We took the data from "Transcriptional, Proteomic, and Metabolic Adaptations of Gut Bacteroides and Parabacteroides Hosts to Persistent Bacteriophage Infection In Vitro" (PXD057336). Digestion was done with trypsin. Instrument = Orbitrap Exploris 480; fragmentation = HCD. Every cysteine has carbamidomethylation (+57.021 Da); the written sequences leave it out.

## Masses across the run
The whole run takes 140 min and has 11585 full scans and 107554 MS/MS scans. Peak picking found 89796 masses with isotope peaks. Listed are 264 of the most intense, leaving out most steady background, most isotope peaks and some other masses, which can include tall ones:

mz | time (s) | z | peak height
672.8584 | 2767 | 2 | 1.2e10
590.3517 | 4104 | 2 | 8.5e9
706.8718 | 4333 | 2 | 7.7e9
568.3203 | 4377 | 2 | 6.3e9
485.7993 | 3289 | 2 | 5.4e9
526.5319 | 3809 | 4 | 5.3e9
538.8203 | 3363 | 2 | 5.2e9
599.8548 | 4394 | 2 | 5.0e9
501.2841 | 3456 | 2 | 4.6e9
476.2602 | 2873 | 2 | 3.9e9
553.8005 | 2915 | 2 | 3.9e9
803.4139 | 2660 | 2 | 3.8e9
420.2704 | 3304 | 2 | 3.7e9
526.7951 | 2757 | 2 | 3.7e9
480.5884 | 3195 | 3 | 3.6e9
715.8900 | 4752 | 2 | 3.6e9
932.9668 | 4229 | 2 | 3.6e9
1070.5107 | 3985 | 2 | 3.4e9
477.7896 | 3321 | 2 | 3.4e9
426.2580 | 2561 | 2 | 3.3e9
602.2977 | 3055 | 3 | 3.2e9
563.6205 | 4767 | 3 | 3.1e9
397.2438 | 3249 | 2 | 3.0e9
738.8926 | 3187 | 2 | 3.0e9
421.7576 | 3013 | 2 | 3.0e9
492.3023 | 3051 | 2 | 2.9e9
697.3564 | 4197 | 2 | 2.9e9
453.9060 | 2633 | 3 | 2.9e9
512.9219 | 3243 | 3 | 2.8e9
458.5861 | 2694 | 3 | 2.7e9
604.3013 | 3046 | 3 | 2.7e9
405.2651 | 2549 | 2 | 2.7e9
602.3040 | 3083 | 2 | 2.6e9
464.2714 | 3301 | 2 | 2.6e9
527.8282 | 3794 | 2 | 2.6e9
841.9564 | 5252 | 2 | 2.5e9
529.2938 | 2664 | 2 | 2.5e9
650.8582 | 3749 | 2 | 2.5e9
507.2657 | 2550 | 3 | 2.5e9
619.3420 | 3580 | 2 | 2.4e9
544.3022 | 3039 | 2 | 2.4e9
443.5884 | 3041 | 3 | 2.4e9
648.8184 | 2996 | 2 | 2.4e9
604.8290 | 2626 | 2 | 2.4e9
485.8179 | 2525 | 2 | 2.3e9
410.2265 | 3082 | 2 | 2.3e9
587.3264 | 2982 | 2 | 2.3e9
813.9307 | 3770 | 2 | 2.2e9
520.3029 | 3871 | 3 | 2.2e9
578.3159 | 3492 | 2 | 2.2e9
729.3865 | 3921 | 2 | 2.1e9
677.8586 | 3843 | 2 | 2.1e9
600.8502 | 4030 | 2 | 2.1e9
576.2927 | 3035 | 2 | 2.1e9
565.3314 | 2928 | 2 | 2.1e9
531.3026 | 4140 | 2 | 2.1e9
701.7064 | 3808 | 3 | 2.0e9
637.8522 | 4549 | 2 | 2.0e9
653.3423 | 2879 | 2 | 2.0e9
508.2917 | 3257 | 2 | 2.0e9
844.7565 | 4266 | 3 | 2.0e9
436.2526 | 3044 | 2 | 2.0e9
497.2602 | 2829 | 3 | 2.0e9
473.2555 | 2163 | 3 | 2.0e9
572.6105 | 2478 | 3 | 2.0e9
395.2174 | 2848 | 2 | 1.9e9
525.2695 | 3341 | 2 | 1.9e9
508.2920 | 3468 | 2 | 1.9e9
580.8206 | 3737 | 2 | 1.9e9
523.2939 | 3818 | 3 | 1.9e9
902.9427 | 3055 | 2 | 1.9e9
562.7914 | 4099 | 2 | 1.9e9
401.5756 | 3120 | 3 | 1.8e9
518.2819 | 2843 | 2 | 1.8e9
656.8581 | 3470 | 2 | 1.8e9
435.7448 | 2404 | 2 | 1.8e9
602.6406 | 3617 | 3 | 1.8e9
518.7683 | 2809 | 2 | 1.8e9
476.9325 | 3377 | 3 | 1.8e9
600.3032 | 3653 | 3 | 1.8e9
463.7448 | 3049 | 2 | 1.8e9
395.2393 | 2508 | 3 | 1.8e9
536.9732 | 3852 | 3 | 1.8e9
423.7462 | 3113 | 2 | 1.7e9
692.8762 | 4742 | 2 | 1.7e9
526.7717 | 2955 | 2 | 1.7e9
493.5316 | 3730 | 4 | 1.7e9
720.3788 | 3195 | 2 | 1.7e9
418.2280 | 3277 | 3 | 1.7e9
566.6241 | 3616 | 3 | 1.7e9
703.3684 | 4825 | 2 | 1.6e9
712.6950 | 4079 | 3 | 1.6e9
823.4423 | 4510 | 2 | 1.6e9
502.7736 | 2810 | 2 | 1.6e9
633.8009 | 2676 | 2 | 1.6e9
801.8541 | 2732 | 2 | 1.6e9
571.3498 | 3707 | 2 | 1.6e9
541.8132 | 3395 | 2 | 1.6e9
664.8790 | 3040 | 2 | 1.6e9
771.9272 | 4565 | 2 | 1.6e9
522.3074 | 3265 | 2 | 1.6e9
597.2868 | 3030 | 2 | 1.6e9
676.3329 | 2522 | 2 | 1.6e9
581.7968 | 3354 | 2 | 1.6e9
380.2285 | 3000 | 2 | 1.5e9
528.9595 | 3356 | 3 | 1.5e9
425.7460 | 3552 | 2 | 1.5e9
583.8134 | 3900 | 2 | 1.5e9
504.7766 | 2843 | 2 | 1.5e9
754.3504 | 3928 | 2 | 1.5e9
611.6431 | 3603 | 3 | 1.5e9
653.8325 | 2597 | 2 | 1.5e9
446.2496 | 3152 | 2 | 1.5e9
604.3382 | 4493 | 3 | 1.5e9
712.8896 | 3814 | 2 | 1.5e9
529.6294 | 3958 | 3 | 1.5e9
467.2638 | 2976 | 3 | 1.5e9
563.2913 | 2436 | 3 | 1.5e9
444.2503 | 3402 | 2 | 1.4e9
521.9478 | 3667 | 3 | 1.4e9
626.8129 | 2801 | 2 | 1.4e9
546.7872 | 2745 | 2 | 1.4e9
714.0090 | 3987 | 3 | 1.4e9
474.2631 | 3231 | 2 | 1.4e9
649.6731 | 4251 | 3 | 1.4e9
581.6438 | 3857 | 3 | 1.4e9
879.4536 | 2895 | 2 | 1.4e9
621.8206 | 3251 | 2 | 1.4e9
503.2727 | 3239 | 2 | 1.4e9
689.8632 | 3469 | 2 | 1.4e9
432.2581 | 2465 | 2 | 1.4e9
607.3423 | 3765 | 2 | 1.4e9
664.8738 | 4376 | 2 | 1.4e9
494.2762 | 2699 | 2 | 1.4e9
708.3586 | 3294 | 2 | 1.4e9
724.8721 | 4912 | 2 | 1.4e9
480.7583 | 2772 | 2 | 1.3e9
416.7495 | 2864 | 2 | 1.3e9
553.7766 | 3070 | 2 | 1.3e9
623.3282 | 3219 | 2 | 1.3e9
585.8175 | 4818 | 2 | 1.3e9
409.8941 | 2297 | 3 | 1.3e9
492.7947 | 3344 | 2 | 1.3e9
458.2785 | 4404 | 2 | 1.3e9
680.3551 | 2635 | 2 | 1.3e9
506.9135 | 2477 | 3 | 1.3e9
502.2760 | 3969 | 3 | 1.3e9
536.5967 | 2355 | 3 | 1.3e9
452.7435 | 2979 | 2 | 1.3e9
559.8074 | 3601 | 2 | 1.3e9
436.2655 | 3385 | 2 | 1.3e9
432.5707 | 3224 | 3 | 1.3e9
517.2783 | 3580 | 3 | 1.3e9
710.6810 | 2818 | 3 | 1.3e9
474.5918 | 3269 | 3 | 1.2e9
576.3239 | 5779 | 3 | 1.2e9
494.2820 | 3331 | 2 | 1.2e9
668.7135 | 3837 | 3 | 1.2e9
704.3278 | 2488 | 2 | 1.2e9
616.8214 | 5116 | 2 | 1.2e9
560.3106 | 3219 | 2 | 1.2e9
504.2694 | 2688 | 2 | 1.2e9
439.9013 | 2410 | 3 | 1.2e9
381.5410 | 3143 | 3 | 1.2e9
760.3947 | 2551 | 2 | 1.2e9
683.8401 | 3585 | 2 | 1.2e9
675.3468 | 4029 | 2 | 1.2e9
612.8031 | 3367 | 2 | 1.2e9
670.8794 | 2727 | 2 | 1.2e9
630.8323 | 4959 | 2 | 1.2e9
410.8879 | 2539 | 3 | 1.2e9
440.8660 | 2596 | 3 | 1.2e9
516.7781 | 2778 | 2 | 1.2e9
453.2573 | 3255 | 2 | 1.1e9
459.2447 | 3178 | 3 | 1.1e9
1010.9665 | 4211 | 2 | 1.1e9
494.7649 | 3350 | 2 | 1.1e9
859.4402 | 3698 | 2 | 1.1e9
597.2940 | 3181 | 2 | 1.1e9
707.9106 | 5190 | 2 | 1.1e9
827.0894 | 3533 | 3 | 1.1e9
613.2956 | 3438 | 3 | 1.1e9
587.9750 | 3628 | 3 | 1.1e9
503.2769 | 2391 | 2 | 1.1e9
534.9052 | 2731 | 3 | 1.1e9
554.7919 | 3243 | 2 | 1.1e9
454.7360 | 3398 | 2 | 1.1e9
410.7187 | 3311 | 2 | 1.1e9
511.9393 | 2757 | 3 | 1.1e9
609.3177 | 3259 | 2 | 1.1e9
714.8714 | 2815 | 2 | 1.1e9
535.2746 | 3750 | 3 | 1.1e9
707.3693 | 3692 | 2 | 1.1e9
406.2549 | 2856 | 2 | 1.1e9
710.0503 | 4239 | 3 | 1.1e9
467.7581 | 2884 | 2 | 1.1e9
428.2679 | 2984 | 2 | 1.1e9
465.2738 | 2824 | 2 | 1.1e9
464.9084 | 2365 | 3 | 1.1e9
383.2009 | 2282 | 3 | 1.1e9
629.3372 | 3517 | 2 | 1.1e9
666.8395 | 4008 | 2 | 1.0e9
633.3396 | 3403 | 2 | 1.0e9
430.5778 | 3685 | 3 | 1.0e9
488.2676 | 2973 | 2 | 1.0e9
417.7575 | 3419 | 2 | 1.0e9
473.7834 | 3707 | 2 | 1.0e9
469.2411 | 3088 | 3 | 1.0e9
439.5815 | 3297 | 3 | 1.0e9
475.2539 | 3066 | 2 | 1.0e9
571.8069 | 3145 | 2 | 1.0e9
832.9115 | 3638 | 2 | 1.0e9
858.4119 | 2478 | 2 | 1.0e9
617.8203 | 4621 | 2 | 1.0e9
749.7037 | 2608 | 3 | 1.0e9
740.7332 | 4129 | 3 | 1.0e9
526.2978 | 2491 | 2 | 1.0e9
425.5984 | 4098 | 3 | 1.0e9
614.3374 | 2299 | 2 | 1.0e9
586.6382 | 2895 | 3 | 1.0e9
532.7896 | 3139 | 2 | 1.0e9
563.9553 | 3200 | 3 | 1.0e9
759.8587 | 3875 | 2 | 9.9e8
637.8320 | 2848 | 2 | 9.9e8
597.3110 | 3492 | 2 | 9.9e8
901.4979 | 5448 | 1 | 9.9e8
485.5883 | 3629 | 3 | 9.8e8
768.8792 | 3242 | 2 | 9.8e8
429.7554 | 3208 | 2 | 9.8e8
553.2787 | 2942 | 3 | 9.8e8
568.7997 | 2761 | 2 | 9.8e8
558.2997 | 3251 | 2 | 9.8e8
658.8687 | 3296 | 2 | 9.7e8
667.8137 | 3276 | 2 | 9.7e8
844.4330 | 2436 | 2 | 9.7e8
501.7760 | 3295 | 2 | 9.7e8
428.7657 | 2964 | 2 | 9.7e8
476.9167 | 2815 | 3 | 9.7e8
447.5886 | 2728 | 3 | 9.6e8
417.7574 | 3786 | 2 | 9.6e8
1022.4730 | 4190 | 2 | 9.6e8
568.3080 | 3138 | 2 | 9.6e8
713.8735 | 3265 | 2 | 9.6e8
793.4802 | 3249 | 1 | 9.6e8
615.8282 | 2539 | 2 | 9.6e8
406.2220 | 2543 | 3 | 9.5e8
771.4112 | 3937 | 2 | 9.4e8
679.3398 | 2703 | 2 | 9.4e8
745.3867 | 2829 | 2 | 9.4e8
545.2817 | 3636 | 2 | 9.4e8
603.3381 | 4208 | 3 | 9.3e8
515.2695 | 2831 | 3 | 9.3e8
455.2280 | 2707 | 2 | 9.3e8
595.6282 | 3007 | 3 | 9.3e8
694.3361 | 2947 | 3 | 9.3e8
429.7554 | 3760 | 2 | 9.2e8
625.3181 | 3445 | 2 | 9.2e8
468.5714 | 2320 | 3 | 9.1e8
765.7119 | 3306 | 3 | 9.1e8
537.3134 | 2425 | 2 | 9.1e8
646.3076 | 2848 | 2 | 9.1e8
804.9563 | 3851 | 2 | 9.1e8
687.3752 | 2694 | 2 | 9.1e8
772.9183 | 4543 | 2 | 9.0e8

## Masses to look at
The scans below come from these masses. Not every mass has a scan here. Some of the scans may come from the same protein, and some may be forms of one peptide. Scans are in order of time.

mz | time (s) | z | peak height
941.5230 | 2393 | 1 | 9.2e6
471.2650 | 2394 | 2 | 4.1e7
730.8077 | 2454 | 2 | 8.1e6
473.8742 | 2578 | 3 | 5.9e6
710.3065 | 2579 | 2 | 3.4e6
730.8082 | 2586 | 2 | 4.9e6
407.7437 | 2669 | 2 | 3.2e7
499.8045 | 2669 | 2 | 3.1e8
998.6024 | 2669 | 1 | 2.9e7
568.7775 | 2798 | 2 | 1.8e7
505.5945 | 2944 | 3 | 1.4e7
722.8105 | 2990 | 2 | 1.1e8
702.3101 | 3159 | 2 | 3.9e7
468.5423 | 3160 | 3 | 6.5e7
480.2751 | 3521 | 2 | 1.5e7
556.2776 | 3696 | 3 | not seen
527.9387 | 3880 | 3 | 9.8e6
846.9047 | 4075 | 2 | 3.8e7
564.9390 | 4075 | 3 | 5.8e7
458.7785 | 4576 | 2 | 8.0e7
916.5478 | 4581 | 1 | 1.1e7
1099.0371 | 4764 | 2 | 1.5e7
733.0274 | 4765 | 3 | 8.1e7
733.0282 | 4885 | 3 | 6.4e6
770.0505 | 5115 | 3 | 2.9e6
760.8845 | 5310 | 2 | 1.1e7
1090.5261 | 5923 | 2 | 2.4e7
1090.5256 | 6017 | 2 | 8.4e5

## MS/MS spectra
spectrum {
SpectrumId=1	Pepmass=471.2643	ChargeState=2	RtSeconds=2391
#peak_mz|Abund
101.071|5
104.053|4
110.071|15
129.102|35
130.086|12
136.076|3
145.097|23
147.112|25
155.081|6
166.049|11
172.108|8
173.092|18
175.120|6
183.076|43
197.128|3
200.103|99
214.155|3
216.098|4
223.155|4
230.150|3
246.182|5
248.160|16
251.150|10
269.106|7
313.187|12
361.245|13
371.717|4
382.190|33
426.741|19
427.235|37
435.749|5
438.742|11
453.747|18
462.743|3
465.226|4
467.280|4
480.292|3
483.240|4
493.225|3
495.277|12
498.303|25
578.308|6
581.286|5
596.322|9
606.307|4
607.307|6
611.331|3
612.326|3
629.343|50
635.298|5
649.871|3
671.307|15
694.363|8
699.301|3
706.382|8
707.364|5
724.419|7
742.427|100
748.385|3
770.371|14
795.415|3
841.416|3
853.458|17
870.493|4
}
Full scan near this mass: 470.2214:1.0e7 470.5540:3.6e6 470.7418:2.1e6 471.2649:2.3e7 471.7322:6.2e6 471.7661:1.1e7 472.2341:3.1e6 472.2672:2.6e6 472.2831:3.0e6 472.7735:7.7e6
Peaks accounted for: 101.07 [Imm-Q] | 104.05 [Imm-M] | 110.07 [Imm-H] | 129.10 [y1-H2O] | 130.09 [y1-NH3] | 147.11 [y1] | 172.11 [a2] | 183.08 [b2-NH3] | 200.10 [b2] | 223.16 [int(HL-CO)] | 230.15 [y2-H2O] | 248.16 [y2] | 251.15 [int(HL)] | 269.11 [int(MH)] | 313.19 [b3] | 361.25 [y3] | 371.72 [y6 2+] | 382.19 [int(IMH)] | 426.74 [y7-H2O 2+] | 427.24 [y7-NH3 2+] | 435.75 [y7 2+] | 480.29 [y4-H2O] | 483.24 [int(MHLT)] | 495.28 [int(IMHL)] | 498.30 [y4] | 581.29 [b5] | 611.33 [y5-H2O] | 629.34 [y5] | 694.36 [b6] | 724.42 [y6-H2O] | 742.43 [y6] | 795.42 [b7] | 853.46 [y7-NH3] | 870.49 [y7]
Leading candidate: AQIMHLTK
Confidence in the match: 99%

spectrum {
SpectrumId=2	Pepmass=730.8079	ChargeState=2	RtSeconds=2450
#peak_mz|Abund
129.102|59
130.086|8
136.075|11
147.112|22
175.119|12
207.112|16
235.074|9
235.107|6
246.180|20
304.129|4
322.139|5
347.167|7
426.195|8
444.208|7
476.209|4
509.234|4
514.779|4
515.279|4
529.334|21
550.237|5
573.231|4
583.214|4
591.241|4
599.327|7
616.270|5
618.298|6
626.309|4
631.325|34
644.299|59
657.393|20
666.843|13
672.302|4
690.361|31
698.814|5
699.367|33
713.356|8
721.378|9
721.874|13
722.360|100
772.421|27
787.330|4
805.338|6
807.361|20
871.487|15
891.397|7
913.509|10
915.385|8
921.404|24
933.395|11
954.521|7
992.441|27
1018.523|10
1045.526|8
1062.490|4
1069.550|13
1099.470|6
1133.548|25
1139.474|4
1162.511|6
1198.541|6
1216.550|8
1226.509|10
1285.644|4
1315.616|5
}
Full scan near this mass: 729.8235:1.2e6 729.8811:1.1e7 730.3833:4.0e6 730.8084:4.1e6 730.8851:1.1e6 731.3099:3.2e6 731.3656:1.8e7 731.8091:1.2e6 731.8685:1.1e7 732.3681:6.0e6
Peaks accounted for: 136.08 [Imm-Y] | 175.12 [y1] | 207.11 [a2] | 235.11 [b2] | 304.13 [b3-H2O] | 322.14 [b3] | 347.17 [y3] | 476.21 [y4] | 644.30 [y6] | 807.36 [y7] | 921.40 [y8] | 992.44 [y9] | 1139.47 [y10] | 1162.51 [y11-CH4SO] | 1226.51 [y11]
Leading candidate: AYSM[Oxidation]ANYPAEGDR
Confidence in the match: 99%
Further peaks fit a co-eluting peptide: EAKDM[Oxidation]VDGAPSVVK, 2+, precursor 731.36. Ions: 147.11 [y1] | 246.18 [y2] | 444.21 [b4] | 529.33 [y5] | 591.24 [b5] | 657.39 [y7] | 772.42 [y8] | 805.34 [b7] | 871.49 [y9] | 933.40 [b9] | 1018.52 [y10] | 1133.55 [y11] | 1216.55 [b12] | 1315.62 [b13]

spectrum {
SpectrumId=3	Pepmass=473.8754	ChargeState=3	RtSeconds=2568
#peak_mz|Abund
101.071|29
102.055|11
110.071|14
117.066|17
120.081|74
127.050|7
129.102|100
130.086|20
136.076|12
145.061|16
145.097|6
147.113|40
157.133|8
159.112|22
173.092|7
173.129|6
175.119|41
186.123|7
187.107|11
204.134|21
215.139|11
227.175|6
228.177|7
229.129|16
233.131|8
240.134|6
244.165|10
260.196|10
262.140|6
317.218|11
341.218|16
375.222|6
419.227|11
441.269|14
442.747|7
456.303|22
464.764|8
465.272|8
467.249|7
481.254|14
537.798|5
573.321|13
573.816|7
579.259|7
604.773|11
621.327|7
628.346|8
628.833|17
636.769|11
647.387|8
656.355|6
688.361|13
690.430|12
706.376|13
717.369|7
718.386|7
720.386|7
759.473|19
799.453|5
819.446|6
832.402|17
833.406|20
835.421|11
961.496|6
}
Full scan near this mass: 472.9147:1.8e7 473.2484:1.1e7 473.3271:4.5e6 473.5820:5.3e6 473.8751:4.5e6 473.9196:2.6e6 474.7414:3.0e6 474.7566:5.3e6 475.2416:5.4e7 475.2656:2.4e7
Peaks accounted for: 120.08 [Imm-F] | 129.10 [y1-H2O] | 130.09 [y1-NH3] | 136.08 [Imm-Y] | 147.11 [y1] | 262.14 [y2] | 375.22 [y3] | 579.26 [y9 2+] | 604.77 [y10-CH4SO 2+] | 636.77 [y10 2+]
Leading candidate: FDM[Oxidation]DYNKDIDK
Confidence in the match: 99%

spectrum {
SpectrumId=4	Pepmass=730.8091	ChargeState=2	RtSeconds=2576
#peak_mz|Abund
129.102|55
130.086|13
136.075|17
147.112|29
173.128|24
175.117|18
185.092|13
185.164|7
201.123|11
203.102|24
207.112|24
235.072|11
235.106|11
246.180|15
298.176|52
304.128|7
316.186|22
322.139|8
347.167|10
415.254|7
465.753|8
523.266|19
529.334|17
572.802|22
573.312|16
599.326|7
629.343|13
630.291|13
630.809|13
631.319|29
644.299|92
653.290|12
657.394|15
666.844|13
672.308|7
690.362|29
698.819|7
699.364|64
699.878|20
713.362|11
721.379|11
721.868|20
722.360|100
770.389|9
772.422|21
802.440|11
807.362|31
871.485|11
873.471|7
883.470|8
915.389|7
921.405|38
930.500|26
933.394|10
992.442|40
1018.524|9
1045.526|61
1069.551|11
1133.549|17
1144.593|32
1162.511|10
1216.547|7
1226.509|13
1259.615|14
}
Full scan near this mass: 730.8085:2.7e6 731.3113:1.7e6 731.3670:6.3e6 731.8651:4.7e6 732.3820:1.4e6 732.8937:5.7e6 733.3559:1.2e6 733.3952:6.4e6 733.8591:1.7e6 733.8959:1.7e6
The same precursor as scan 2, but 2 min later. The peaks in common include scan 2's b3, y1, y3, y6, y7, y8, y9 and y11.
Peaks accounted for: 136.08 [Imm-Y] | 175.12 [y1] | 207.11 [a2] | 235.11 [b2] | 304.13 [b3-H2O] | 322.14 [b3] | 347.17 [y3] | 644.30 [y6] | 807.36 [y7] | 921.41 [y8] | 992.44 [y9] | 1162.51 [y11-CH4SO] | 1226.51 [y11]
Leading candidate: AYSM[Oxidation]ANYPAEGDR
Confidence in the match: 99%
Further peaks fit a co-eluting peptide: EAKDM[Oxidation]VDGAPSVVK, 2+, precursor 731.37. Ions: 147.11 [y1] | 246.18 [y2] | 529.33 [y5] | 657.39 [y7] | 772.42 [y8] | 871.49 [y9] | 933.39 [b9] | 1018.52 [y10] | 1133.55 [y11] | 1216.55 [b12]

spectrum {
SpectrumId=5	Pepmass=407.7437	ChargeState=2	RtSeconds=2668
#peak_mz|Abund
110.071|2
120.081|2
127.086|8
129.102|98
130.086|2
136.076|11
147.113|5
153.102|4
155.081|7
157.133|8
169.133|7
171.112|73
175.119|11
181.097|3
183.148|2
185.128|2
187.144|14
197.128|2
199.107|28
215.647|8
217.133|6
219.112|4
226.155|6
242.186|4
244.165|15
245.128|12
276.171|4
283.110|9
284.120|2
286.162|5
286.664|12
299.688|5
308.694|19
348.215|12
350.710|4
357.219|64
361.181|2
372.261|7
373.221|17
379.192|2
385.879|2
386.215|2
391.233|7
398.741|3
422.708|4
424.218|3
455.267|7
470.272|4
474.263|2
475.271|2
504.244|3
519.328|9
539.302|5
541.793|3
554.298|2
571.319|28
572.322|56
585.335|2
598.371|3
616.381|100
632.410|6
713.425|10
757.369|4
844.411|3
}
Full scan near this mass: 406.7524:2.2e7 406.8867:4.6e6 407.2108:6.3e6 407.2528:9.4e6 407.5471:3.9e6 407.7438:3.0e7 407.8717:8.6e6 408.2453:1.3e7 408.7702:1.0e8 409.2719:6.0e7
Peaks accounted for: 120.08 [Imm-F] | 129.10 [y1-H2O] | 130.09 [y1-NH3] | 147.11 [y1] | 171.11 [a2] | 181.10 [b2-H2O] | 199.11 [b2] | 217.13 [int(PF-CO)] | 226.16 [y2-H2O] | 244.17 [y2] | 245.13 [int(PF)] | 276.17 [int(FK)] | 286.16 [b5 2+] | 308.69 [y5 2+] | 357.22 [y6 2+] | 372.26 [y3] | 373.22 [int(PFK)] | 398.74 [precursor-H2O 2+] | 470.27 [int(PPFK)] | 519.33 [y4] | 554.30 [b5-NH3] | 571.32 [b5] | 616.38 [y5]
Leading candidate: TPPFKPK
Confidence in the match: 99%

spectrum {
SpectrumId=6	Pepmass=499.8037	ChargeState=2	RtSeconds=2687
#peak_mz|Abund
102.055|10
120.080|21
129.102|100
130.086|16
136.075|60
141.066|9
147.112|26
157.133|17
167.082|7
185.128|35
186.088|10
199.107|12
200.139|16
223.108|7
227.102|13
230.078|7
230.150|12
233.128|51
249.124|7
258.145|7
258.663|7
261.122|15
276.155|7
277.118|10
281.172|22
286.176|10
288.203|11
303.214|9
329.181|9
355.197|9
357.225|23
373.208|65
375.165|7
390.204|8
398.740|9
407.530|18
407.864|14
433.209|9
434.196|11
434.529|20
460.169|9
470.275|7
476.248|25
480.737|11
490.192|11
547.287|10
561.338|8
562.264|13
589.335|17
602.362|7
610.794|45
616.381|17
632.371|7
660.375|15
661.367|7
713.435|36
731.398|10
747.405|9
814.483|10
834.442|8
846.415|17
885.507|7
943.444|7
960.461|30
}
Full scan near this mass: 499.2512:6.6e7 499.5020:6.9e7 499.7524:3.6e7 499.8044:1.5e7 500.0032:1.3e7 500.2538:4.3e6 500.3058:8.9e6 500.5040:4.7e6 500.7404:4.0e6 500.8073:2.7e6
Compared with scan 5, the neutral mass is about 184.12 Da heavier. The two peak together, so the shorter may have broken off the longer in the ion source. Recurring here: scan 5's y1, y5 and y6 2+.
Peaks accounted for: 120.08 [Imm-F] | 129.10 [y1-H2O] | 130.09 [y1-NH3] | 147.11 [y1] | 157.13 [a2] | 185.13 [b2] | 286.18 [b3] | 357.23 [y6 2+] | 398.74 [y7-H2O 2+] | 470.28 [int(PPFK)] | 616.38 [y5] | 713.44 [y6] | 814.48 [y7] | 885.51 [y8]
Leading candidate: IATPPFKPK
Confidence in the match: 99%
Further peaks fit a co-eluting peptide: AKEFIANPYNDETKPEK, 4+, precursor 499.25. Ions: 200.14 [b2] | 276.16 [y2] | 329.18 [b3] | 373.21 [y3] | 476.25 [b4] | 589.34 [b5] | 660.38 [b6] | 731.40 [y6] | 846.42 [y7] | 960.46 [y8]

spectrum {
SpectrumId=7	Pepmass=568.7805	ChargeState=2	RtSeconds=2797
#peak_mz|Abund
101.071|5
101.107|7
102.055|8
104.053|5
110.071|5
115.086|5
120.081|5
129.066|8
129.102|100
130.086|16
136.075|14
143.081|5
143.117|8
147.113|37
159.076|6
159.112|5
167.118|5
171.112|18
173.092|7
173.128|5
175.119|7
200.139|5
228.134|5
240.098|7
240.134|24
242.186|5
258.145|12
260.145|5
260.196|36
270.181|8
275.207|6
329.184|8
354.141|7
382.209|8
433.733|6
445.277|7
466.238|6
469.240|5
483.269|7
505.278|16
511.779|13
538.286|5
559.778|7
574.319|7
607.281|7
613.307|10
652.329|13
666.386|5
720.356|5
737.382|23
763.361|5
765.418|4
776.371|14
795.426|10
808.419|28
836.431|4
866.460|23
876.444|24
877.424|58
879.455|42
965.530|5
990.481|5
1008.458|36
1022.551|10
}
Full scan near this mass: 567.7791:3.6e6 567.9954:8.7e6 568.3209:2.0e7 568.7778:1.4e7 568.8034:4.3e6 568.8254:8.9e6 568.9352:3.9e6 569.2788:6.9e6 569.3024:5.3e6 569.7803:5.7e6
Peaks accounted for: 101.11 [a1] | 104.05 [Imm-M] | 120.08 [Imm-F] | 136.08 [Imm-Y] | 175.12 [y1] | 260.15 [b2] | 466.24 [y4] | 559.78 [precursor-H2O 2+] | 613.31 [y5] | 776.37 [y6] | 877.42 [y7] | 1008.46 [y8]
Leading candidate: KMTYFYGAR
Confidence in the match: 99%
Further peaks fit a co-eluting peptide: LGVAEKYDIK, 2+, precursor 568.32. Ions: 147.11 [y1] | 171.11 [b2] | 260.20 [y2] | 270.18 [b3] | 538.29 [y4] | 666.39 [y5] | 795.43 [y6] | 866.46 [y7] | 876.44 [b8] | 965.53 [y8] | 1022.55 [y9]

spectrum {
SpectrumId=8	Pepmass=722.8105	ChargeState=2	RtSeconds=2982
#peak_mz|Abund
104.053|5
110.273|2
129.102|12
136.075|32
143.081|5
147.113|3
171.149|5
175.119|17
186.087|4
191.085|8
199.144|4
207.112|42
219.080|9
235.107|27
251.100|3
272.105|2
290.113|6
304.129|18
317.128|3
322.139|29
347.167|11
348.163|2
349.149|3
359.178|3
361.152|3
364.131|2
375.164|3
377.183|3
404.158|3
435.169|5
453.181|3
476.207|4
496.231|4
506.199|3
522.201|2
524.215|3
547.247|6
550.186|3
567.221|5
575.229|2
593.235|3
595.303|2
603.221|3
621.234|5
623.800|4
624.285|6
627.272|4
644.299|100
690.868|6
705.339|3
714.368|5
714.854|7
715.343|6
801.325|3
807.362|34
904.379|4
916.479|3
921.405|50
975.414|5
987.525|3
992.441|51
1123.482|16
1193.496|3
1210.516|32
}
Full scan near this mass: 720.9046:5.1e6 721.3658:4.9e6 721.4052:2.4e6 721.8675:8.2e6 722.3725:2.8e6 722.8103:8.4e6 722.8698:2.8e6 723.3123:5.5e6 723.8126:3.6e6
Compared with scan 2, this peptide measures about 15.99 Da lighter. The peaks in common include scan 2's b3, y1, y3, y4, y6, y7, y8 and y9. Shifted by that mass: scan 2's y10 to 1123.48, y11 to 1210.52.
Peaks accounted for: 104.05 [Imm-M] | 136.08 [Imm-Y] | 175.12 [y1] | 186.09 [int(AN)] | 191.09 [int(SM-CO)] | 207.11 [a2] | 219.08 [int(SM)] | 235.11 [b2] | 251.10 [int(YS)] | 304.13 [b3-H2O] | 317.13 [int(MAN)] | 322.14 [b3] | 347.17 [y3] | 349.15 [int(ANY)] | 375.16 [int(NYP)] | 404.16 [int(SMAN)] | 435.17 [b4-H2O] | 453.18 [b4] | 476.21 [y4] | 524.22 [b5] | 547.25 [y5] | 621.23 [b6-NH3] | 627.27 [y6-NH3] | 644.30 [y6] | 801.33 [b7] | 807.36 [y7] | 904.38 [y8-NH3] | 921.41 [y8] | 975.41 [y9-NH3] | 992.44 [y9] | 1123.48 [y10] | 1193.50 [y11-NH3] | 1210.52 [y11]
Leading candidate: AYSMANYPAEGDR
Confidence in the match: 99%

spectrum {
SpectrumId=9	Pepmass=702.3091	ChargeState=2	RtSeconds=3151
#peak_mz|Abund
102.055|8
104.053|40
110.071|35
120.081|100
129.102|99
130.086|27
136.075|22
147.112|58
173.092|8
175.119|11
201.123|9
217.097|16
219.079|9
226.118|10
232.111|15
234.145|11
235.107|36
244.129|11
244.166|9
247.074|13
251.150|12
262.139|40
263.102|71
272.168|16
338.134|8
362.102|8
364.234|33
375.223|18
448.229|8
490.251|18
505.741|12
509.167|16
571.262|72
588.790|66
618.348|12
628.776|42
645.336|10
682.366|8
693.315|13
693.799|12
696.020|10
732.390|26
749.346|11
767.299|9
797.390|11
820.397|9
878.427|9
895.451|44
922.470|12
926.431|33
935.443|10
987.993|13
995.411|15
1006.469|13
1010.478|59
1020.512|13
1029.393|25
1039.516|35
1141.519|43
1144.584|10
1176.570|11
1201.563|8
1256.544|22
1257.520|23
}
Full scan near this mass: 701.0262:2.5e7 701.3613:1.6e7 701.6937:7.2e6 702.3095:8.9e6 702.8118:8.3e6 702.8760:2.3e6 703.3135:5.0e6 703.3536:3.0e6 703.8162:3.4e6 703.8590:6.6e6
Against scan 3, this peptide measures about 16.00 Da lighter. Shared peaks include that scan's y1, y2 and y3. Shifted by that mass, divided by the ion's charge: scan 3's y9 2+ to 571.26, y10 2+ to 628.78.
Peaks accounted for: 104.05 [Imm-M] | 120.08 [Imm-F] | 129.10 [y1-H2O] | 130.09 [y1-NH3] | 136.08 [Imm-Y] | 147.11 [y1] | 219.08 [int(DM-CO)] | 235.11 [a2] | 244.13 [y2-H2O] | 247.07 [int(DM)] | 262.14 [y2] | 263.10 [b2] | 362.10 [int(DMD)] | 375.22 [y3] | 448.23 [y7 2+] | 490.25 [y4] | 505.74 [y8 2+] | 509.17 [b4] | 571.26 [y9 2+] | 618.35 [y5] | 628.78 [y10 2+] | 693.80 [precursor-NH3 2+] | 732.39 [y6] | 878.43 [y7-NH3] | 895.45 [y7] | 1010.48 [y8] | 1029.39 [b8] | 1141.52 [y9] | 1256.54 [y10]
Leading candidate: FDMDYNKDIDK
Confidence in the match: 99%
Further peaks fit a co-eluting peptide: LLHLEDELHQR, 2+, precursor 701.87. Ions: 175.12 [y1] | 364.23 [b3] | 682.37 [y5] | 797.39 [y6] | 926.43 [y7] | 1039.52 [y8] | 1176.57 [y9]

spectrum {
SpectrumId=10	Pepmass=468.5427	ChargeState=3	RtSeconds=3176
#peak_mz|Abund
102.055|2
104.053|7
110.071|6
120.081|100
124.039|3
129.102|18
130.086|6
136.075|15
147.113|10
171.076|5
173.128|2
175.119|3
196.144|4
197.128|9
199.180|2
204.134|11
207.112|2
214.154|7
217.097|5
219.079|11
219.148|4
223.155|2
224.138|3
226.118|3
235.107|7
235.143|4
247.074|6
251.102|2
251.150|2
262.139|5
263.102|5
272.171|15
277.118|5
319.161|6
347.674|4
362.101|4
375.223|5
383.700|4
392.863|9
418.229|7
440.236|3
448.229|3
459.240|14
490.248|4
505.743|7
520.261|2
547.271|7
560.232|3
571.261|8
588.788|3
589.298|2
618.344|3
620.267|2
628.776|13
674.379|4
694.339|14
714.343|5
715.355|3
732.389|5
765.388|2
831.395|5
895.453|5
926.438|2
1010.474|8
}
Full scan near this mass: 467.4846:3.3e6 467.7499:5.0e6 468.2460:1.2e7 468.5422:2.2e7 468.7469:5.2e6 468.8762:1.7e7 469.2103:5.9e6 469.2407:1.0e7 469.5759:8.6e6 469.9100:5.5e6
The same neutral mass as scan 9, at another charge and at about the same time. Recurring here: scan 9's y5, y6, y7, y7 2+, y8, y8 2+, y9 2+ and y10 2+.
Peaks accounted for: 104.05 [Imm-M] | 120.08 [Imm-F] | 129.10 [y1-H2O] | 130.09 [y1-NH3] | 136.08 [Imm-Y] | 147.11 [y1] | 219.08 [int(DM-CO)] | 235.11 [a2] | 247.07 [int(DM)] | 262.14 [y2] | 263.10 [b2] | 362.10 [int(DMD)] | 375.22 [y3] | 448.23 [y7 2+] | 490.25 [y4] | 505.74 [y8 2+] | 571.26 [y9 2+] | 618.34 [y5] | 620.27 [y10-NH3 2+] | 628.78 [y10 2+] | 715.36 [y6-NH3] | 732.39 [y6] | 895.45 [y7] | 1010.47 [y8]
Leading candidate: FDMDYNKDIDK
Confidence in the match: 99%

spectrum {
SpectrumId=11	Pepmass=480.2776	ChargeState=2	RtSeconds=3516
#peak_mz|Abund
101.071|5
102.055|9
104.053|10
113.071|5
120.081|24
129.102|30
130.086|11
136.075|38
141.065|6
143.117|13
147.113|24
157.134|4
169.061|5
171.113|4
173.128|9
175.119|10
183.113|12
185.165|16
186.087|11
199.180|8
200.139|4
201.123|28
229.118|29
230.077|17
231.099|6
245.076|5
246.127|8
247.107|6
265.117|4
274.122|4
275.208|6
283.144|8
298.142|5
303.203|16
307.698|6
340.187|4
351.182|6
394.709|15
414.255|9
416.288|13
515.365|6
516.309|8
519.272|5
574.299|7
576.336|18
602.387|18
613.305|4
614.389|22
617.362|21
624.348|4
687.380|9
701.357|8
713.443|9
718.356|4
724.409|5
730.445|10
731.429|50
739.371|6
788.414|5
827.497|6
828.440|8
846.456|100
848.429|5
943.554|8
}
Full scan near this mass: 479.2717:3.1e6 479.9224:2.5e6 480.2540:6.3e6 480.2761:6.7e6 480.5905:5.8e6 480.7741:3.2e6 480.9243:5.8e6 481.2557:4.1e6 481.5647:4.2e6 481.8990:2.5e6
Peaks accounted for: 102.06 [Imm-E] | 129.10 [y1-H2O] | 130.09 [y1-NH3] | 147.11 [y1] | 201.12 [a2] | 229.12 [b2] | 303.20 [y3] | 416.29 [y4] | 602.39 [y6] | 731.43 [y7] | 828.44 [y8-H2O] | 846.46 [y8]
Leading candidate: IDESVLGVK
Confidence in the match: 90%

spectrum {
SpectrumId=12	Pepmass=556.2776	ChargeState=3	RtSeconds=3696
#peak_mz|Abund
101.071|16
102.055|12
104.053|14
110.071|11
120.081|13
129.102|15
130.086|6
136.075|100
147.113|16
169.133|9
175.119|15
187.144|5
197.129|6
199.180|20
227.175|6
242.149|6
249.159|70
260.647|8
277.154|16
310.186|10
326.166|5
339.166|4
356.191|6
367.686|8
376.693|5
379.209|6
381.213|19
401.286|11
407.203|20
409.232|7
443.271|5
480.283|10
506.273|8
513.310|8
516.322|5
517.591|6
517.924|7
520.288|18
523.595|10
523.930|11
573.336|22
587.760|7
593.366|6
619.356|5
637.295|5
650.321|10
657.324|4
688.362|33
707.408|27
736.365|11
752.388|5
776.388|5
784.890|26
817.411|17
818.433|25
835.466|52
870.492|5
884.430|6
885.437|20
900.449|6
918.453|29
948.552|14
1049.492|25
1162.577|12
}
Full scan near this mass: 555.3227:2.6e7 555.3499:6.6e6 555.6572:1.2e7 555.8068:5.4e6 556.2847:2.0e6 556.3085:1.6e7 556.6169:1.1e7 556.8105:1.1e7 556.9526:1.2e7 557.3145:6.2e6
Peaks accounted for: 102.06 [Imm-E] | 120.08 [Imm-F] | 175.12 [y1]
Leading candidate: TDFVFTGERPDNIR
Confidence in the match: 50%
Alternative assignments: anything else (50%)
Further peaks fit a co-eluting peptide: YLQNLVAYK, 2+, precursor 556.31. Ions: 147.11 [y1] | 277.15 [b2] | 381.21 [y3] | 480.28 [y4] | 593.37 [y5] | 707.41 [y6] | 835.47 [y7] | 948.55 [y8]

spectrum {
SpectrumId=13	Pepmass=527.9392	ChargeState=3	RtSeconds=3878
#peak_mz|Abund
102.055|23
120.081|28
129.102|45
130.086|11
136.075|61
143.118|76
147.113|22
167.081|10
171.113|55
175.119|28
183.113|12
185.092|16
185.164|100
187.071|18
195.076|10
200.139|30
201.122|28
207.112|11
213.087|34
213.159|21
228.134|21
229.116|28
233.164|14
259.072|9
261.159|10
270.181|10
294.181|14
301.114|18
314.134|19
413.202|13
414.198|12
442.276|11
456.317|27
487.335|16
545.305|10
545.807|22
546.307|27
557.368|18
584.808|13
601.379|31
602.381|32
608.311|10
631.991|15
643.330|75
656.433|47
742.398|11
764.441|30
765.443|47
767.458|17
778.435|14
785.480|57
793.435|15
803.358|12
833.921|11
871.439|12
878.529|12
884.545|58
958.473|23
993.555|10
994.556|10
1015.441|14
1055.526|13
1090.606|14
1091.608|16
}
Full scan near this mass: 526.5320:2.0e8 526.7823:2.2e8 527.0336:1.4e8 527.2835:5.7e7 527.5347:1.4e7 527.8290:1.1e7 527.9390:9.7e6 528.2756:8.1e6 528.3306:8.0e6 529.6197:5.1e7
Peaks accounted for: 102.06 [Imm-E] | 120.08 [Imm-F] | 175.12 [y1] | 301.11 [b4] | 414.20 [b5] | 584.81 [y10 2+] | 643.33 [y5] | 742.40 [y6] | 871.44 [y7] | 958.47 [y8] | 1055.53 [y9]
Leading candidate: GGGEILPSEVPHFSR
Confidence in the match: 90%

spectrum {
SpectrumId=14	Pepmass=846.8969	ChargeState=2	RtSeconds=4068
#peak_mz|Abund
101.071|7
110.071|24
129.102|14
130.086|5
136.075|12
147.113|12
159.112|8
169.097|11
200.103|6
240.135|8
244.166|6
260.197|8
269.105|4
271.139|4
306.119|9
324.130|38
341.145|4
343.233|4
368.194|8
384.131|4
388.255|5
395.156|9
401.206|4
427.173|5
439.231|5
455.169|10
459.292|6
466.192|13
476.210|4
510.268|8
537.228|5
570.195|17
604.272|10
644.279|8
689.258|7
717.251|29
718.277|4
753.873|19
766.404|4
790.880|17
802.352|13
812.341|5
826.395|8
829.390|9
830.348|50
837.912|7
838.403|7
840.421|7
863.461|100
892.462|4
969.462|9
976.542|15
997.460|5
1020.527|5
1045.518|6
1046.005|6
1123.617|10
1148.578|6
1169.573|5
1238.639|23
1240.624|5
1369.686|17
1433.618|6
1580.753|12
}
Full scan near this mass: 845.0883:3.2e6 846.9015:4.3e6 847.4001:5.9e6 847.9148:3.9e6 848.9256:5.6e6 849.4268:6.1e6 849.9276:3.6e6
Peaks accounted for: 101.07 [Imm-Q] | 110.07 [Imm-H] | 129.10 [y1-H2O] | 130.09 [y1-NH3] | 136.08 [Imm-Y] | 147.11 [y1] | 200.10 [int(AQ)] | 260.20 [y2] | 269.11 [int(HM)] | 306.12 [b3-H2O] | 324.13 [b3] | 384.13 [int(HMD)] | 388.26 [y3] | 427.17 [a4] | 455.17 [b4] | 459.29 [y4] | 476.21 [int(PGSYA)] | 570.20 [b5] | 604.27 [int(PGSYAQ)] | 644.28 [b12-H2O 2+] | 753.87 [y13 2+] | 766.40 [y7] | 802.35 [a7] | 812.34 [b7-H2O] | 830.35 [b7] | 863.46 [y8] | 976.54 [y9] | 1123.62 [y10] | 1238.64 [y11] | 1369.69 [y12] | 1433.62 [b13]
Leading candidate: GEHMDFIPGSYAQIK
Confidence in the match: 90%

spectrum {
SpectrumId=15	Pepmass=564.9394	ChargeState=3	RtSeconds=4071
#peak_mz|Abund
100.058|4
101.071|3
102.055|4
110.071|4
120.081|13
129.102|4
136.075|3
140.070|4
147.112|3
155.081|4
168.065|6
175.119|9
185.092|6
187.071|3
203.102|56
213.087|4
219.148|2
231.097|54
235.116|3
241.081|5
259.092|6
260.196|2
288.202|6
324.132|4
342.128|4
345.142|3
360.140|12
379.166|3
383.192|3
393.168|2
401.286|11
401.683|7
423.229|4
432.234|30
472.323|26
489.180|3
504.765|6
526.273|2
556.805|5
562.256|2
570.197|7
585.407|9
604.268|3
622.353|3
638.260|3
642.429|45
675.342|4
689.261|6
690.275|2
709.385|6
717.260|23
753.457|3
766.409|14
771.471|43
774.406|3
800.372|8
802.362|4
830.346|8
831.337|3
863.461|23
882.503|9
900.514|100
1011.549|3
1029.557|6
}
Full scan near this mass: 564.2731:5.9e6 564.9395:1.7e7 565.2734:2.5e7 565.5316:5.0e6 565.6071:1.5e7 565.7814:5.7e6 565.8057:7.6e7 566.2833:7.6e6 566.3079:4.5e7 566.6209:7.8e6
The same neutral mass as scan 14, in a different charge state and at about the same time. Shared peaks include scan 14's b3, b5, b7, y1, y2, y7 and y8.
Peaks accounted for: 101.07 [Imm-Q] | 102.06 [Imm-E] | 110.07 [Imm-H] | 120.08 [Imm-F] | 129.10 [y1-H2O] | 136.08 [Imm-Y] | 147.11 [y1] | 187.07 [b2] | 260.20 [y2] | 324.13 [b3] | 423.23 [y8-H2O 2+] | 432.23 [y8 2+] | 570.20 [b5] | 604.27 [int(PGSYAQ)] | 622.35 [y5] | 709.39 [y6] | 717.26 [b6] | 766.41 [y7] | 830.35 [b7] | 863.46 [y8]
Leading candidate: GEHMDFIPGSYAQIK
Confidence in the match: 99%
Further peaks fit a co-eluting peptide: TEEEGLALIR, 2+, precursor 565.80. Ions: 175.12 [y1] | 231.10 [b2] | 288.20 [y2] | 360.14 [b3] | 401.29 [y3] | 472.32 [y4] | 489.18 [b4] | 585.41 [y5] | 642.43 [y6] | 771.47 [y7] | 900.51 [y8] | 1029.56 [y9]

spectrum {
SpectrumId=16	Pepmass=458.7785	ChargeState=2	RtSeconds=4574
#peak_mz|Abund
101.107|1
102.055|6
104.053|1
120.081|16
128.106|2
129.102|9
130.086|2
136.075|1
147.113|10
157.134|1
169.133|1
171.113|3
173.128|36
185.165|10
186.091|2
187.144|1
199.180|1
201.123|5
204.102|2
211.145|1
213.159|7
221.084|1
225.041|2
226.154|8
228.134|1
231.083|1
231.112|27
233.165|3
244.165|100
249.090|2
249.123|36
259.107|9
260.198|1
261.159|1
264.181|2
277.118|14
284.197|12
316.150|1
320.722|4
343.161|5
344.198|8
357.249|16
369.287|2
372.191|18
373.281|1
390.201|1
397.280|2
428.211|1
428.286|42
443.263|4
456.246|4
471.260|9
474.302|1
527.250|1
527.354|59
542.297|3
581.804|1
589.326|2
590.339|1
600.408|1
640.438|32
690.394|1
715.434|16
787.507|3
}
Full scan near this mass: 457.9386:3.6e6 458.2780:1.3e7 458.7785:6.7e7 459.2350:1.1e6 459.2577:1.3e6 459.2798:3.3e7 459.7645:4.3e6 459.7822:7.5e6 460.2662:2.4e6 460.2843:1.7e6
Peaks accounted for: 101.11 [Imm-K] | 102.06 [a1] | 120.08 [Imm-F] | 129.10 [y1-H2O] | 130.09 [y1-NH3] | 147.11 [y1] | 171.11 [int(VA)] | 185.17 [int(IV-CO)] | 211.15 [int(LP)] | 213.16 [int(IV)] | 226.15 [y2-H2O] | 233.17 [int(FI-CO)] | 244.17 [y2] | 249.12 [a2] | 259.11 [b2-H2O] | 261.16 [int(FI)] | 264.18 [y5 2+] | 277.12 [b2] | 284.20 [int(IVA)] | 320.72 [y6 2+] | 357.25 [y3] | 372.19 [b3-H2O] | 390.20 [b3] | 397.28 [int(IVAL)] | 428.29 [y4] | 471.26 [b4-H2O] | 527.35 [y5] | 542.30 [b5-H2O] | 640.44 [y6] | 787.51 [y7]
Leading candidate: EFIVALPK
Confidence in the match: 99%
Further peaks fit a co-eluting peptide: SIDINLLK, 2+, precursor 458.28. Ions: 201.12 [b2] | 260.20 [y2] | 316.15 [b3] | 373.28 [y3] | 600.41 [y5] | 715.43 [y6]

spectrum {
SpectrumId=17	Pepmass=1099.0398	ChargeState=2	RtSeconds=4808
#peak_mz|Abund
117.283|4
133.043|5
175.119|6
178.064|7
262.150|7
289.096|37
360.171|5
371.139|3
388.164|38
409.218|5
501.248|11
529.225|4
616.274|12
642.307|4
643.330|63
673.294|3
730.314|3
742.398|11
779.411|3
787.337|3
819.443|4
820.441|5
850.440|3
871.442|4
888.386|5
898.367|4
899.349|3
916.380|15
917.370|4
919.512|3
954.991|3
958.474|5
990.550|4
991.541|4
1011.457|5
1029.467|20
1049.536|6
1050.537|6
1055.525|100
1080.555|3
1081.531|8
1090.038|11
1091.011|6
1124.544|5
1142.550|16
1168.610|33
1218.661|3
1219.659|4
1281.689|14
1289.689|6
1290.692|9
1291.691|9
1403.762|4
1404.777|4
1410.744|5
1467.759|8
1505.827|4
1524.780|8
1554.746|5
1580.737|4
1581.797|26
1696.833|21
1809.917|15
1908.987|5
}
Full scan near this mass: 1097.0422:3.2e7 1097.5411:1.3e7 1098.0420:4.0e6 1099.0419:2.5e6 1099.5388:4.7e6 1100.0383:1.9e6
Compared with scan 13, the neutral mass is about 615.27 Da heavier. The peaks in common include scan 13's y1, y5, y6, y7, y8 and y9. Shifted by that mass: scan 13's b4 to 916.38 (b9 here), b5 to 1029.47 (b10 here).
Peaks accounted for: 133.04 [a1] | 175.12 [y1] | 262.15 [y2] | 289.10 [b2] | 360.17 [a3] | 371.14 [b3-NH3] | 388.16 [b3] | 409.22 [y3] | 501.25 [b4] | 616.27 [b5] | 643.33 [y5] | 673.29 [b6] | 730.31 [b7] | 742.40 [y6] | 787.34 [b8] | 871.44 [y7] | 888.39 [a9] | 898.37 [b9-H2O] | 899.35 [b9-NH3] | 916.38 [b9] | 954.99 [y18 2+] | 958.47 [y8] | 1011.46 [b10-H2O] | 1029.47 [b10] | 1055.53 [y9] | 1090.04 [precursor-H2O 2+] | 1124.54 [b11-H2O] | 1142.55 [b11] | 1168.61 [y10] | 1281.69 [y11] | 1410.74 [y12] | 1467.76 [y13] | 1524.78 [y14] | 1554.75 [b15] | 1581.80 [y15] | 1696.83 [y16] | 1809.92 [y17] | 1908.99 [y18]
Leading candidate: CQVLDGGGEILPSEVPHFSR
Confidence in the match: 99%

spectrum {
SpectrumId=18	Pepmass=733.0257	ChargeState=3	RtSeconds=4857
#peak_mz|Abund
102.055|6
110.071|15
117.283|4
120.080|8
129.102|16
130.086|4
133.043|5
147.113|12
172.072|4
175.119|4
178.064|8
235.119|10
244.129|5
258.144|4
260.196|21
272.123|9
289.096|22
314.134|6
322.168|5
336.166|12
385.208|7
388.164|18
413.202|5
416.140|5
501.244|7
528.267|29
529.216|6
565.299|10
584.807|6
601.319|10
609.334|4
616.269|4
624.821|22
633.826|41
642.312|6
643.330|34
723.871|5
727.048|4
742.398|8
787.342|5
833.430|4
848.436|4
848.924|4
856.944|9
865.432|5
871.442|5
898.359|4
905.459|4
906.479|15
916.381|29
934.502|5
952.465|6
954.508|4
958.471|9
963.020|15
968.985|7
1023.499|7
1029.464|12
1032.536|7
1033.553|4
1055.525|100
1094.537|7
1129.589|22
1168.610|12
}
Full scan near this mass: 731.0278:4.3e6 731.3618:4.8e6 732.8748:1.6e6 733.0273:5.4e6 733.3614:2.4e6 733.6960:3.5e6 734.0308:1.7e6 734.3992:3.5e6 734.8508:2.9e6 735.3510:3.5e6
The same neutral mass as scan 17, in a different charge state. The peaks in common include scan 17's b10, y1, y5, y6, y7, y8, y9 and y10.
Peaks accounted for: 102.06 [Imm-E] | 110.07 [Imm-H] | 120.08 [Imm-F] | 133.04 [a1] | 172.07 [int(GGG)] | 175.12 [y1] | 235.12 [int(PH)] | 289.10 [b2] | 314.13 [int(PSE)] | 322.17 [y5 2+] | 385.21 [int(VLDG)] | 388.16 [b3] | 413.20 [int(PSEV)] | 501.24 [b4] | 528.27 [y9 2+] | 584.81 [y10 2+] | 616.27 [b5] | 643.33 [y5] | 742.40 [y6] | 787.34 [b8] | 848.92 [y16 2+] | 871.44 [y7] | 905.46 [y17 2+] | 916.38 [b9] | 958.47 [y8] | 1029.46 [b10] | 1055.53 [y9] | 1168.61 [y10]
Leading candidate: CQVLDGGGEILPSEVPHFSR
Confidence in the match: 99%

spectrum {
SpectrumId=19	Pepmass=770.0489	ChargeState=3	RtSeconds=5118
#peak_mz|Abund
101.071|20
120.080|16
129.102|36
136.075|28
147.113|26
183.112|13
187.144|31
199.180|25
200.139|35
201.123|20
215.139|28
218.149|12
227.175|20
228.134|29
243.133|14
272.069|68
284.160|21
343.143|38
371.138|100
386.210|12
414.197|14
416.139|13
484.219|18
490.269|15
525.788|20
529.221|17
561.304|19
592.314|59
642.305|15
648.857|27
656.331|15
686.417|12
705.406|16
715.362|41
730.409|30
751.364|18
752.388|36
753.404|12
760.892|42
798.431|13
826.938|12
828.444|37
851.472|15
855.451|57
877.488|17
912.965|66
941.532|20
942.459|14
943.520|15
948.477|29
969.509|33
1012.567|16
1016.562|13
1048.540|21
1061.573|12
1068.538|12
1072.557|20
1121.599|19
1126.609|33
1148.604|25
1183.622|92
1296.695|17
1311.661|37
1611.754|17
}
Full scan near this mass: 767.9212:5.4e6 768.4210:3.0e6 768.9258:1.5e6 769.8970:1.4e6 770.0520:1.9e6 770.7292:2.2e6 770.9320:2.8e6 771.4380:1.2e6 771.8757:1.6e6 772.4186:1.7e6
Peaks accounted for: 120.08 [Imm-F] | 129.10 [y1-H2O] | 147.11 [y1] | 199.18 [int(IL-CO)] | 215.14 [int(EI-CO)] | 227.18 [int(IL)] | 243.13 [int(EI)] | 272.07 [b2] | 343.14 [a3] | 371.14 [b3] | 484.22 [b4] | 592.31 [y10 2+] | 648.86 [y11 2+] | 705.41 [y12 2+] | 798.43 [y14 2+] | 826.94 [y15 2+] | 855.45 [y16 2+] | 912.97 [y17 2+] | 969.51 [y18 2+] | 1183.62 [y10] | 1296.70 [y11]
Leading candidate: CQ[Ammonia-loss]VLDGGGEILPSEVPHFSRK
Confidence in the match: 75%
Alternative assignments: anything else (25%)

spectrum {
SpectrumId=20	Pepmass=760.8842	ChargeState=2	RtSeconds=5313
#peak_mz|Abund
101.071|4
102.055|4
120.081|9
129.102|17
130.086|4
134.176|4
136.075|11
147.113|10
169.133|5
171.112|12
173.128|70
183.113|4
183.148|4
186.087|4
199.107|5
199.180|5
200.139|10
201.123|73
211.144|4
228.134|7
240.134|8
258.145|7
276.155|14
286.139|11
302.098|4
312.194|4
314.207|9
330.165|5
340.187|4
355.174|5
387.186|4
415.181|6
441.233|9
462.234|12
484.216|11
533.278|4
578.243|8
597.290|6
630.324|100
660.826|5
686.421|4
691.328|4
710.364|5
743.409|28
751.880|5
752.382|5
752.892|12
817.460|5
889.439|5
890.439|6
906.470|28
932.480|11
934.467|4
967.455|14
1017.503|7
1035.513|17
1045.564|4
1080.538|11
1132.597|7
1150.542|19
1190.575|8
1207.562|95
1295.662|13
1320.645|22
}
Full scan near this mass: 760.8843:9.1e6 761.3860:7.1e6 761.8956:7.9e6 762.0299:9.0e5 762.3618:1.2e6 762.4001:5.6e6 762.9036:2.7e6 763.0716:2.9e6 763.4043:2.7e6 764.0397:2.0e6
Peaks accounted for: 102.06 [Imm-E] | 129.10 [y1-H2O] | 130.09 [y1-NH3] | 136.08 [Imm-Y] | 147.11 [y1] | 171.11 [int(IG)] | 173.13 [a2] | 183.11 [b2-H2O] | 183.15 [int(LP-CO)] | 201.12 [b2] | 211.14 [int(LP)] | 258.15 [y2-H2O] | 276.16 [y2] | 286.14 [int(IGD)] | 302.10 [int(GDE)] | 314.21 [b3] | 355.17 [int(PAW)] | 415.18 [int(IGDE)] | 462.23 [y3] | 484.22 [int(PAWE)] | 597.29 [b6-H2O] | 630.32 [y5] | 660.83 [y11 2+] | 743.41 [y6] | 751.88 [precursor-H2O 2+] | 752.38 [precursor-H2O 2+ 13C] | 889.44 [y7-NH3] | 906.47 [y7] | 1017.50 [y8-H2O] | 1035.51 [y8] | 1150.54 [y9] | 1207.56 [y10] | 1320.65 [y11]
Leading candidate: SLIGDEYLPAWEK
Confidence in the match: 99%
Further peaks fit a co-eluting peptide: TPLELGFMQVEKE, 2+, precursor 760.89. Ions: 199.11 [b2] | 312.19 [b3] | 441.23 [b4] | 967.46 [y8] | 1080.54 [y9]

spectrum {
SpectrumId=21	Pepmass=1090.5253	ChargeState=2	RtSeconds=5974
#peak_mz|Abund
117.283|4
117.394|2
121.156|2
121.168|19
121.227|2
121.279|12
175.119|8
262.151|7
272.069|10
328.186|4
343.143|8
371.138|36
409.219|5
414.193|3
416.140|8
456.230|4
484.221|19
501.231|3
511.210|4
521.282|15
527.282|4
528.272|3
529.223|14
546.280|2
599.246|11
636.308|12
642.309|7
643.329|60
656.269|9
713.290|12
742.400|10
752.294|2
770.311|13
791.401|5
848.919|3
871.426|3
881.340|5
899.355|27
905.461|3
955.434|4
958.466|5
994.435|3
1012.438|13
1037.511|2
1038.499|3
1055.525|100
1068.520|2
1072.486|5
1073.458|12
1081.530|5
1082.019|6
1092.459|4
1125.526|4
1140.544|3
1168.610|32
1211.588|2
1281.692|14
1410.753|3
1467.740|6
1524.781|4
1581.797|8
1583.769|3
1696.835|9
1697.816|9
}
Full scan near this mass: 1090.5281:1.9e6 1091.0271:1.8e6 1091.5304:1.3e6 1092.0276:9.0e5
Against scan 18, this peptide measures about 17.02 Da lighter. Recurring here: scan 18's y1, y5, y6, y8, y9, y10, y16 2+ and y17 2+. Shifted by that mass: scan 18's b2 to 272.07, b3 to 371.14, b4 to 484.22, b5 to 599.25, b8 to 770.31.
Peaks accounted for: 175.12 [y1] | 262.15 [y2] | 272.07 [b2] | 328.19 [int(VLD)] | 343.14 [a3] | 371.14 [b3] | 409.22 [y3] | 456.23 [a4] | 484.22 [b4] | 528.27 [y4-H2O] | 546.28 [y4] | 599.25 [b5] | 643.33 [y5] | 656.27 [b6] | 713.29 [b7] | 742.40 [y6] | 752.29 [b8-H2O] | 770.31 [b8] | 791.40 [y15 2+] | 848.92 [y16 2+] | 881.34 [b9-H2O] | 899.36 [b9] | 905.46 [y17 2+] | 958.47 [y8] | 994.44 [b10-H2O] | 1012.44 [b10] | 1037.51 [y9-H2O] | 1038.50 [y9-NH3] | 1055.53 [y9] | 1082.02 [precursor-NH3 2+] | 1125.53 [b11] | 1168.61 [y10] | 1281.69 [y11] | 1524.78 [y14] | 1581.80 [y15] | 1696.84 [y16]
Leading candidate: CQ[Ammonia-loss]VLDGGGEILPSEVPHFSR
Confidence in the match: 75%
Alternative assignments: anything else (25%)

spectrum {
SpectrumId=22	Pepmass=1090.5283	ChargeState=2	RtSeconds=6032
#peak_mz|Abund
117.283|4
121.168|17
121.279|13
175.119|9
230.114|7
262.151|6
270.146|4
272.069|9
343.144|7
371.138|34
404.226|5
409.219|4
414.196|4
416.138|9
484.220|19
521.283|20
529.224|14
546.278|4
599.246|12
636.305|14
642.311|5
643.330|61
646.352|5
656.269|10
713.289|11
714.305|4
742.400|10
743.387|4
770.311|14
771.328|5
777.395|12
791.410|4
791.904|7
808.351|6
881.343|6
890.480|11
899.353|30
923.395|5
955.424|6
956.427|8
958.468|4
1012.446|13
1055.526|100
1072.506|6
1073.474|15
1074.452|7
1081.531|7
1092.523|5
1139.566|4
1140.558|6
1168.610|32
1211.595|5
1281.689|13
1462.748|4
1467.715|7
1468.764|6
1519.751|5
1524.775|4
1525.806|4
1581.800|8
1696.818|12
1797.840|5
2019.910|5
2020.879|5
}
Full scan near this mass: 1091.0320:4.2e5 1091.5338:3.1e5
Against scan 18, this peptide measures about 17.01 Da lighter. The peaks in common include scan 18's y1, y5, y6, y8, y9 and y10. Shifted by that mass: that scan's b4 to 484.22, b5 to 599.25, b8 to 770.31, b9 to 899.35, b10 to 1012.45.
Peaks accounted for: 175.12 [y1] | 262.15 [y2] | 272.07 [b2] | 343.14 [a3] | 371.14 [b3] | 409.22 [y3] | 484.22 [b4] | 546.28 [y4] | 599.25 [b5] | 643.33 [y5] | 656.27 [b6] | 713.29 [b7] | 742.40 [y6] | 770.31 [b8] | 791.41 [y15 2+] | 881.34 [b9-H2O] | 899.35 [b9] | 958.47 [y8] | 1012.45 [b10] | 1055.53 [y9] | 1081.53 [precursor-H2O 2+] | 1168.61 [y10] | 1281.69 [y11] | 1524.78 [y14] | 1581.80 [y15] | 1696.82 [y16]
Leading candidate: CQ[Ammonia-loss]VLDGGGEILPSEVPHFSR
Confidence in the match: 75%
Alternative assignments: anything else (25%)

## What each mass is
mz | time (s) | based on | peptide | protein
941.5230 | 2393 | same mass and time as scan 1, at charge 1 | AQIMHLTK | nqrF
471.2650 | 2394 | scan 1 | AQIMHLTK | nqrF
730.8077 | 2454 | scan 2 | AYSM[Oxidation]ANYPAEGDR | nqrF
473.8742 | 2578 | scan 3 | FDM[Oxidation]DYNKDIDK | nqrF
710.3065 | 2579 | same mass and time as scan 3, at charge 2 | FDM[Oxidation]DYNKDIDK | nqrF
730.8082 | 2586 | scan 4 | AYSM[Oxidation]ANYPAEGDR | nqrF
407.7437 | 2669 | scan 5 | TPPFKPK | nqrF
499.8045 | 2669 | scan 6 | IATPPFKPK | nqrF
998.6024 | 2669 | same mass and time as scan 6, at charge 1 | IATPPFKPK | nqrF
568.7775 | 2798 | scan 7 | KMTYFYGAR | nqrF
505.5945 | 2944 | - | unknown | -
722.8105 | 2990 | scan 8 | AYSMANYPAEGDR | nqrF
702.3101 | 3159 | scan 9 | FDMDYNKDIDK | nqrF
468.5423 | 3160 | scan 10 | FDMDYNKDIDK | nqrF
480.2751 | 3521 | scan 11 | IDESVLGVK | nqrF
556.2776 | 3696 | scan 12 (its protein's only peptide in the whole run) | TDFVFTGERPDNIR (uncertain) | Efflux transporter periplasmic adaptor subunit (A0A173VZQ8), if the peptide is right (rests on one peptide)
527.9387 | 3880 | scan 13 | GGGEILPSEVPHFSR | nqrF
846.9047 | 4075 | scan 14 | GEHMDFIPGSYAQIK | nqrF
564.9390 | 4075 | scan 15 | GEHMDFIPGSYAQIK | nqrF
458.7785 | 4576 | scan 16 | EFIVALPK | nqrF
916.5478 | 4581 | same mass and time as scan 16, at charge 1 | EFIVALPK | nqrF
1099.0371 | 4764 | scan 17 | CQVLDGGGEILPSEVPHFSR | nqrF
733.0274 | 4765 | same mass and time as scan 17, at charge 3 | CQVLDGGGEILPSEVPHFSR | nqrF
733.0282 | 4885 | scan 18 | CQVLDGGGEILPSEVPHFSR | nqrF
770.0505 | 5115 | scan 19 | CQ[Ammonia-loss]VLDGGGEILPSEVPHFSRK (uncertain) | nqrF, if the peptide is right
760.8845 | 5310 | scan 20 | SLIGDEYLPAWEK | nqrF
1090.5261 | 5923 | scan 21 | CQ[Ammonia-loss]VLDGGGEILPSEVPHFSR (uncertain) | nqrF, if the peptide is right
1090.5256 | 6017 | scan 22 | CQ[Ammonia-loss]VLDGGGEILPSEVPHFSR (uncertain) | nqrF, if the peptide is right

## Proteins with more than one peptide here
- Scans 1, 2, 3, 4, 5, 6, 7, 8, 9, 10, 11, 13, 14, 15, 16, 17, 18 and 20: 12 peptides of Na(+)-translocating NADH-quinone reductase subunit F (nqrF, A0A415AR00, Bacteroides intestinalis). These scans cover residues 81-100, 123-131, 149-171, 175-198, 215-227, 234-242, 302-309 and 317-325 of its 424 residues. Scans 19, 21 and 22 may belong here too.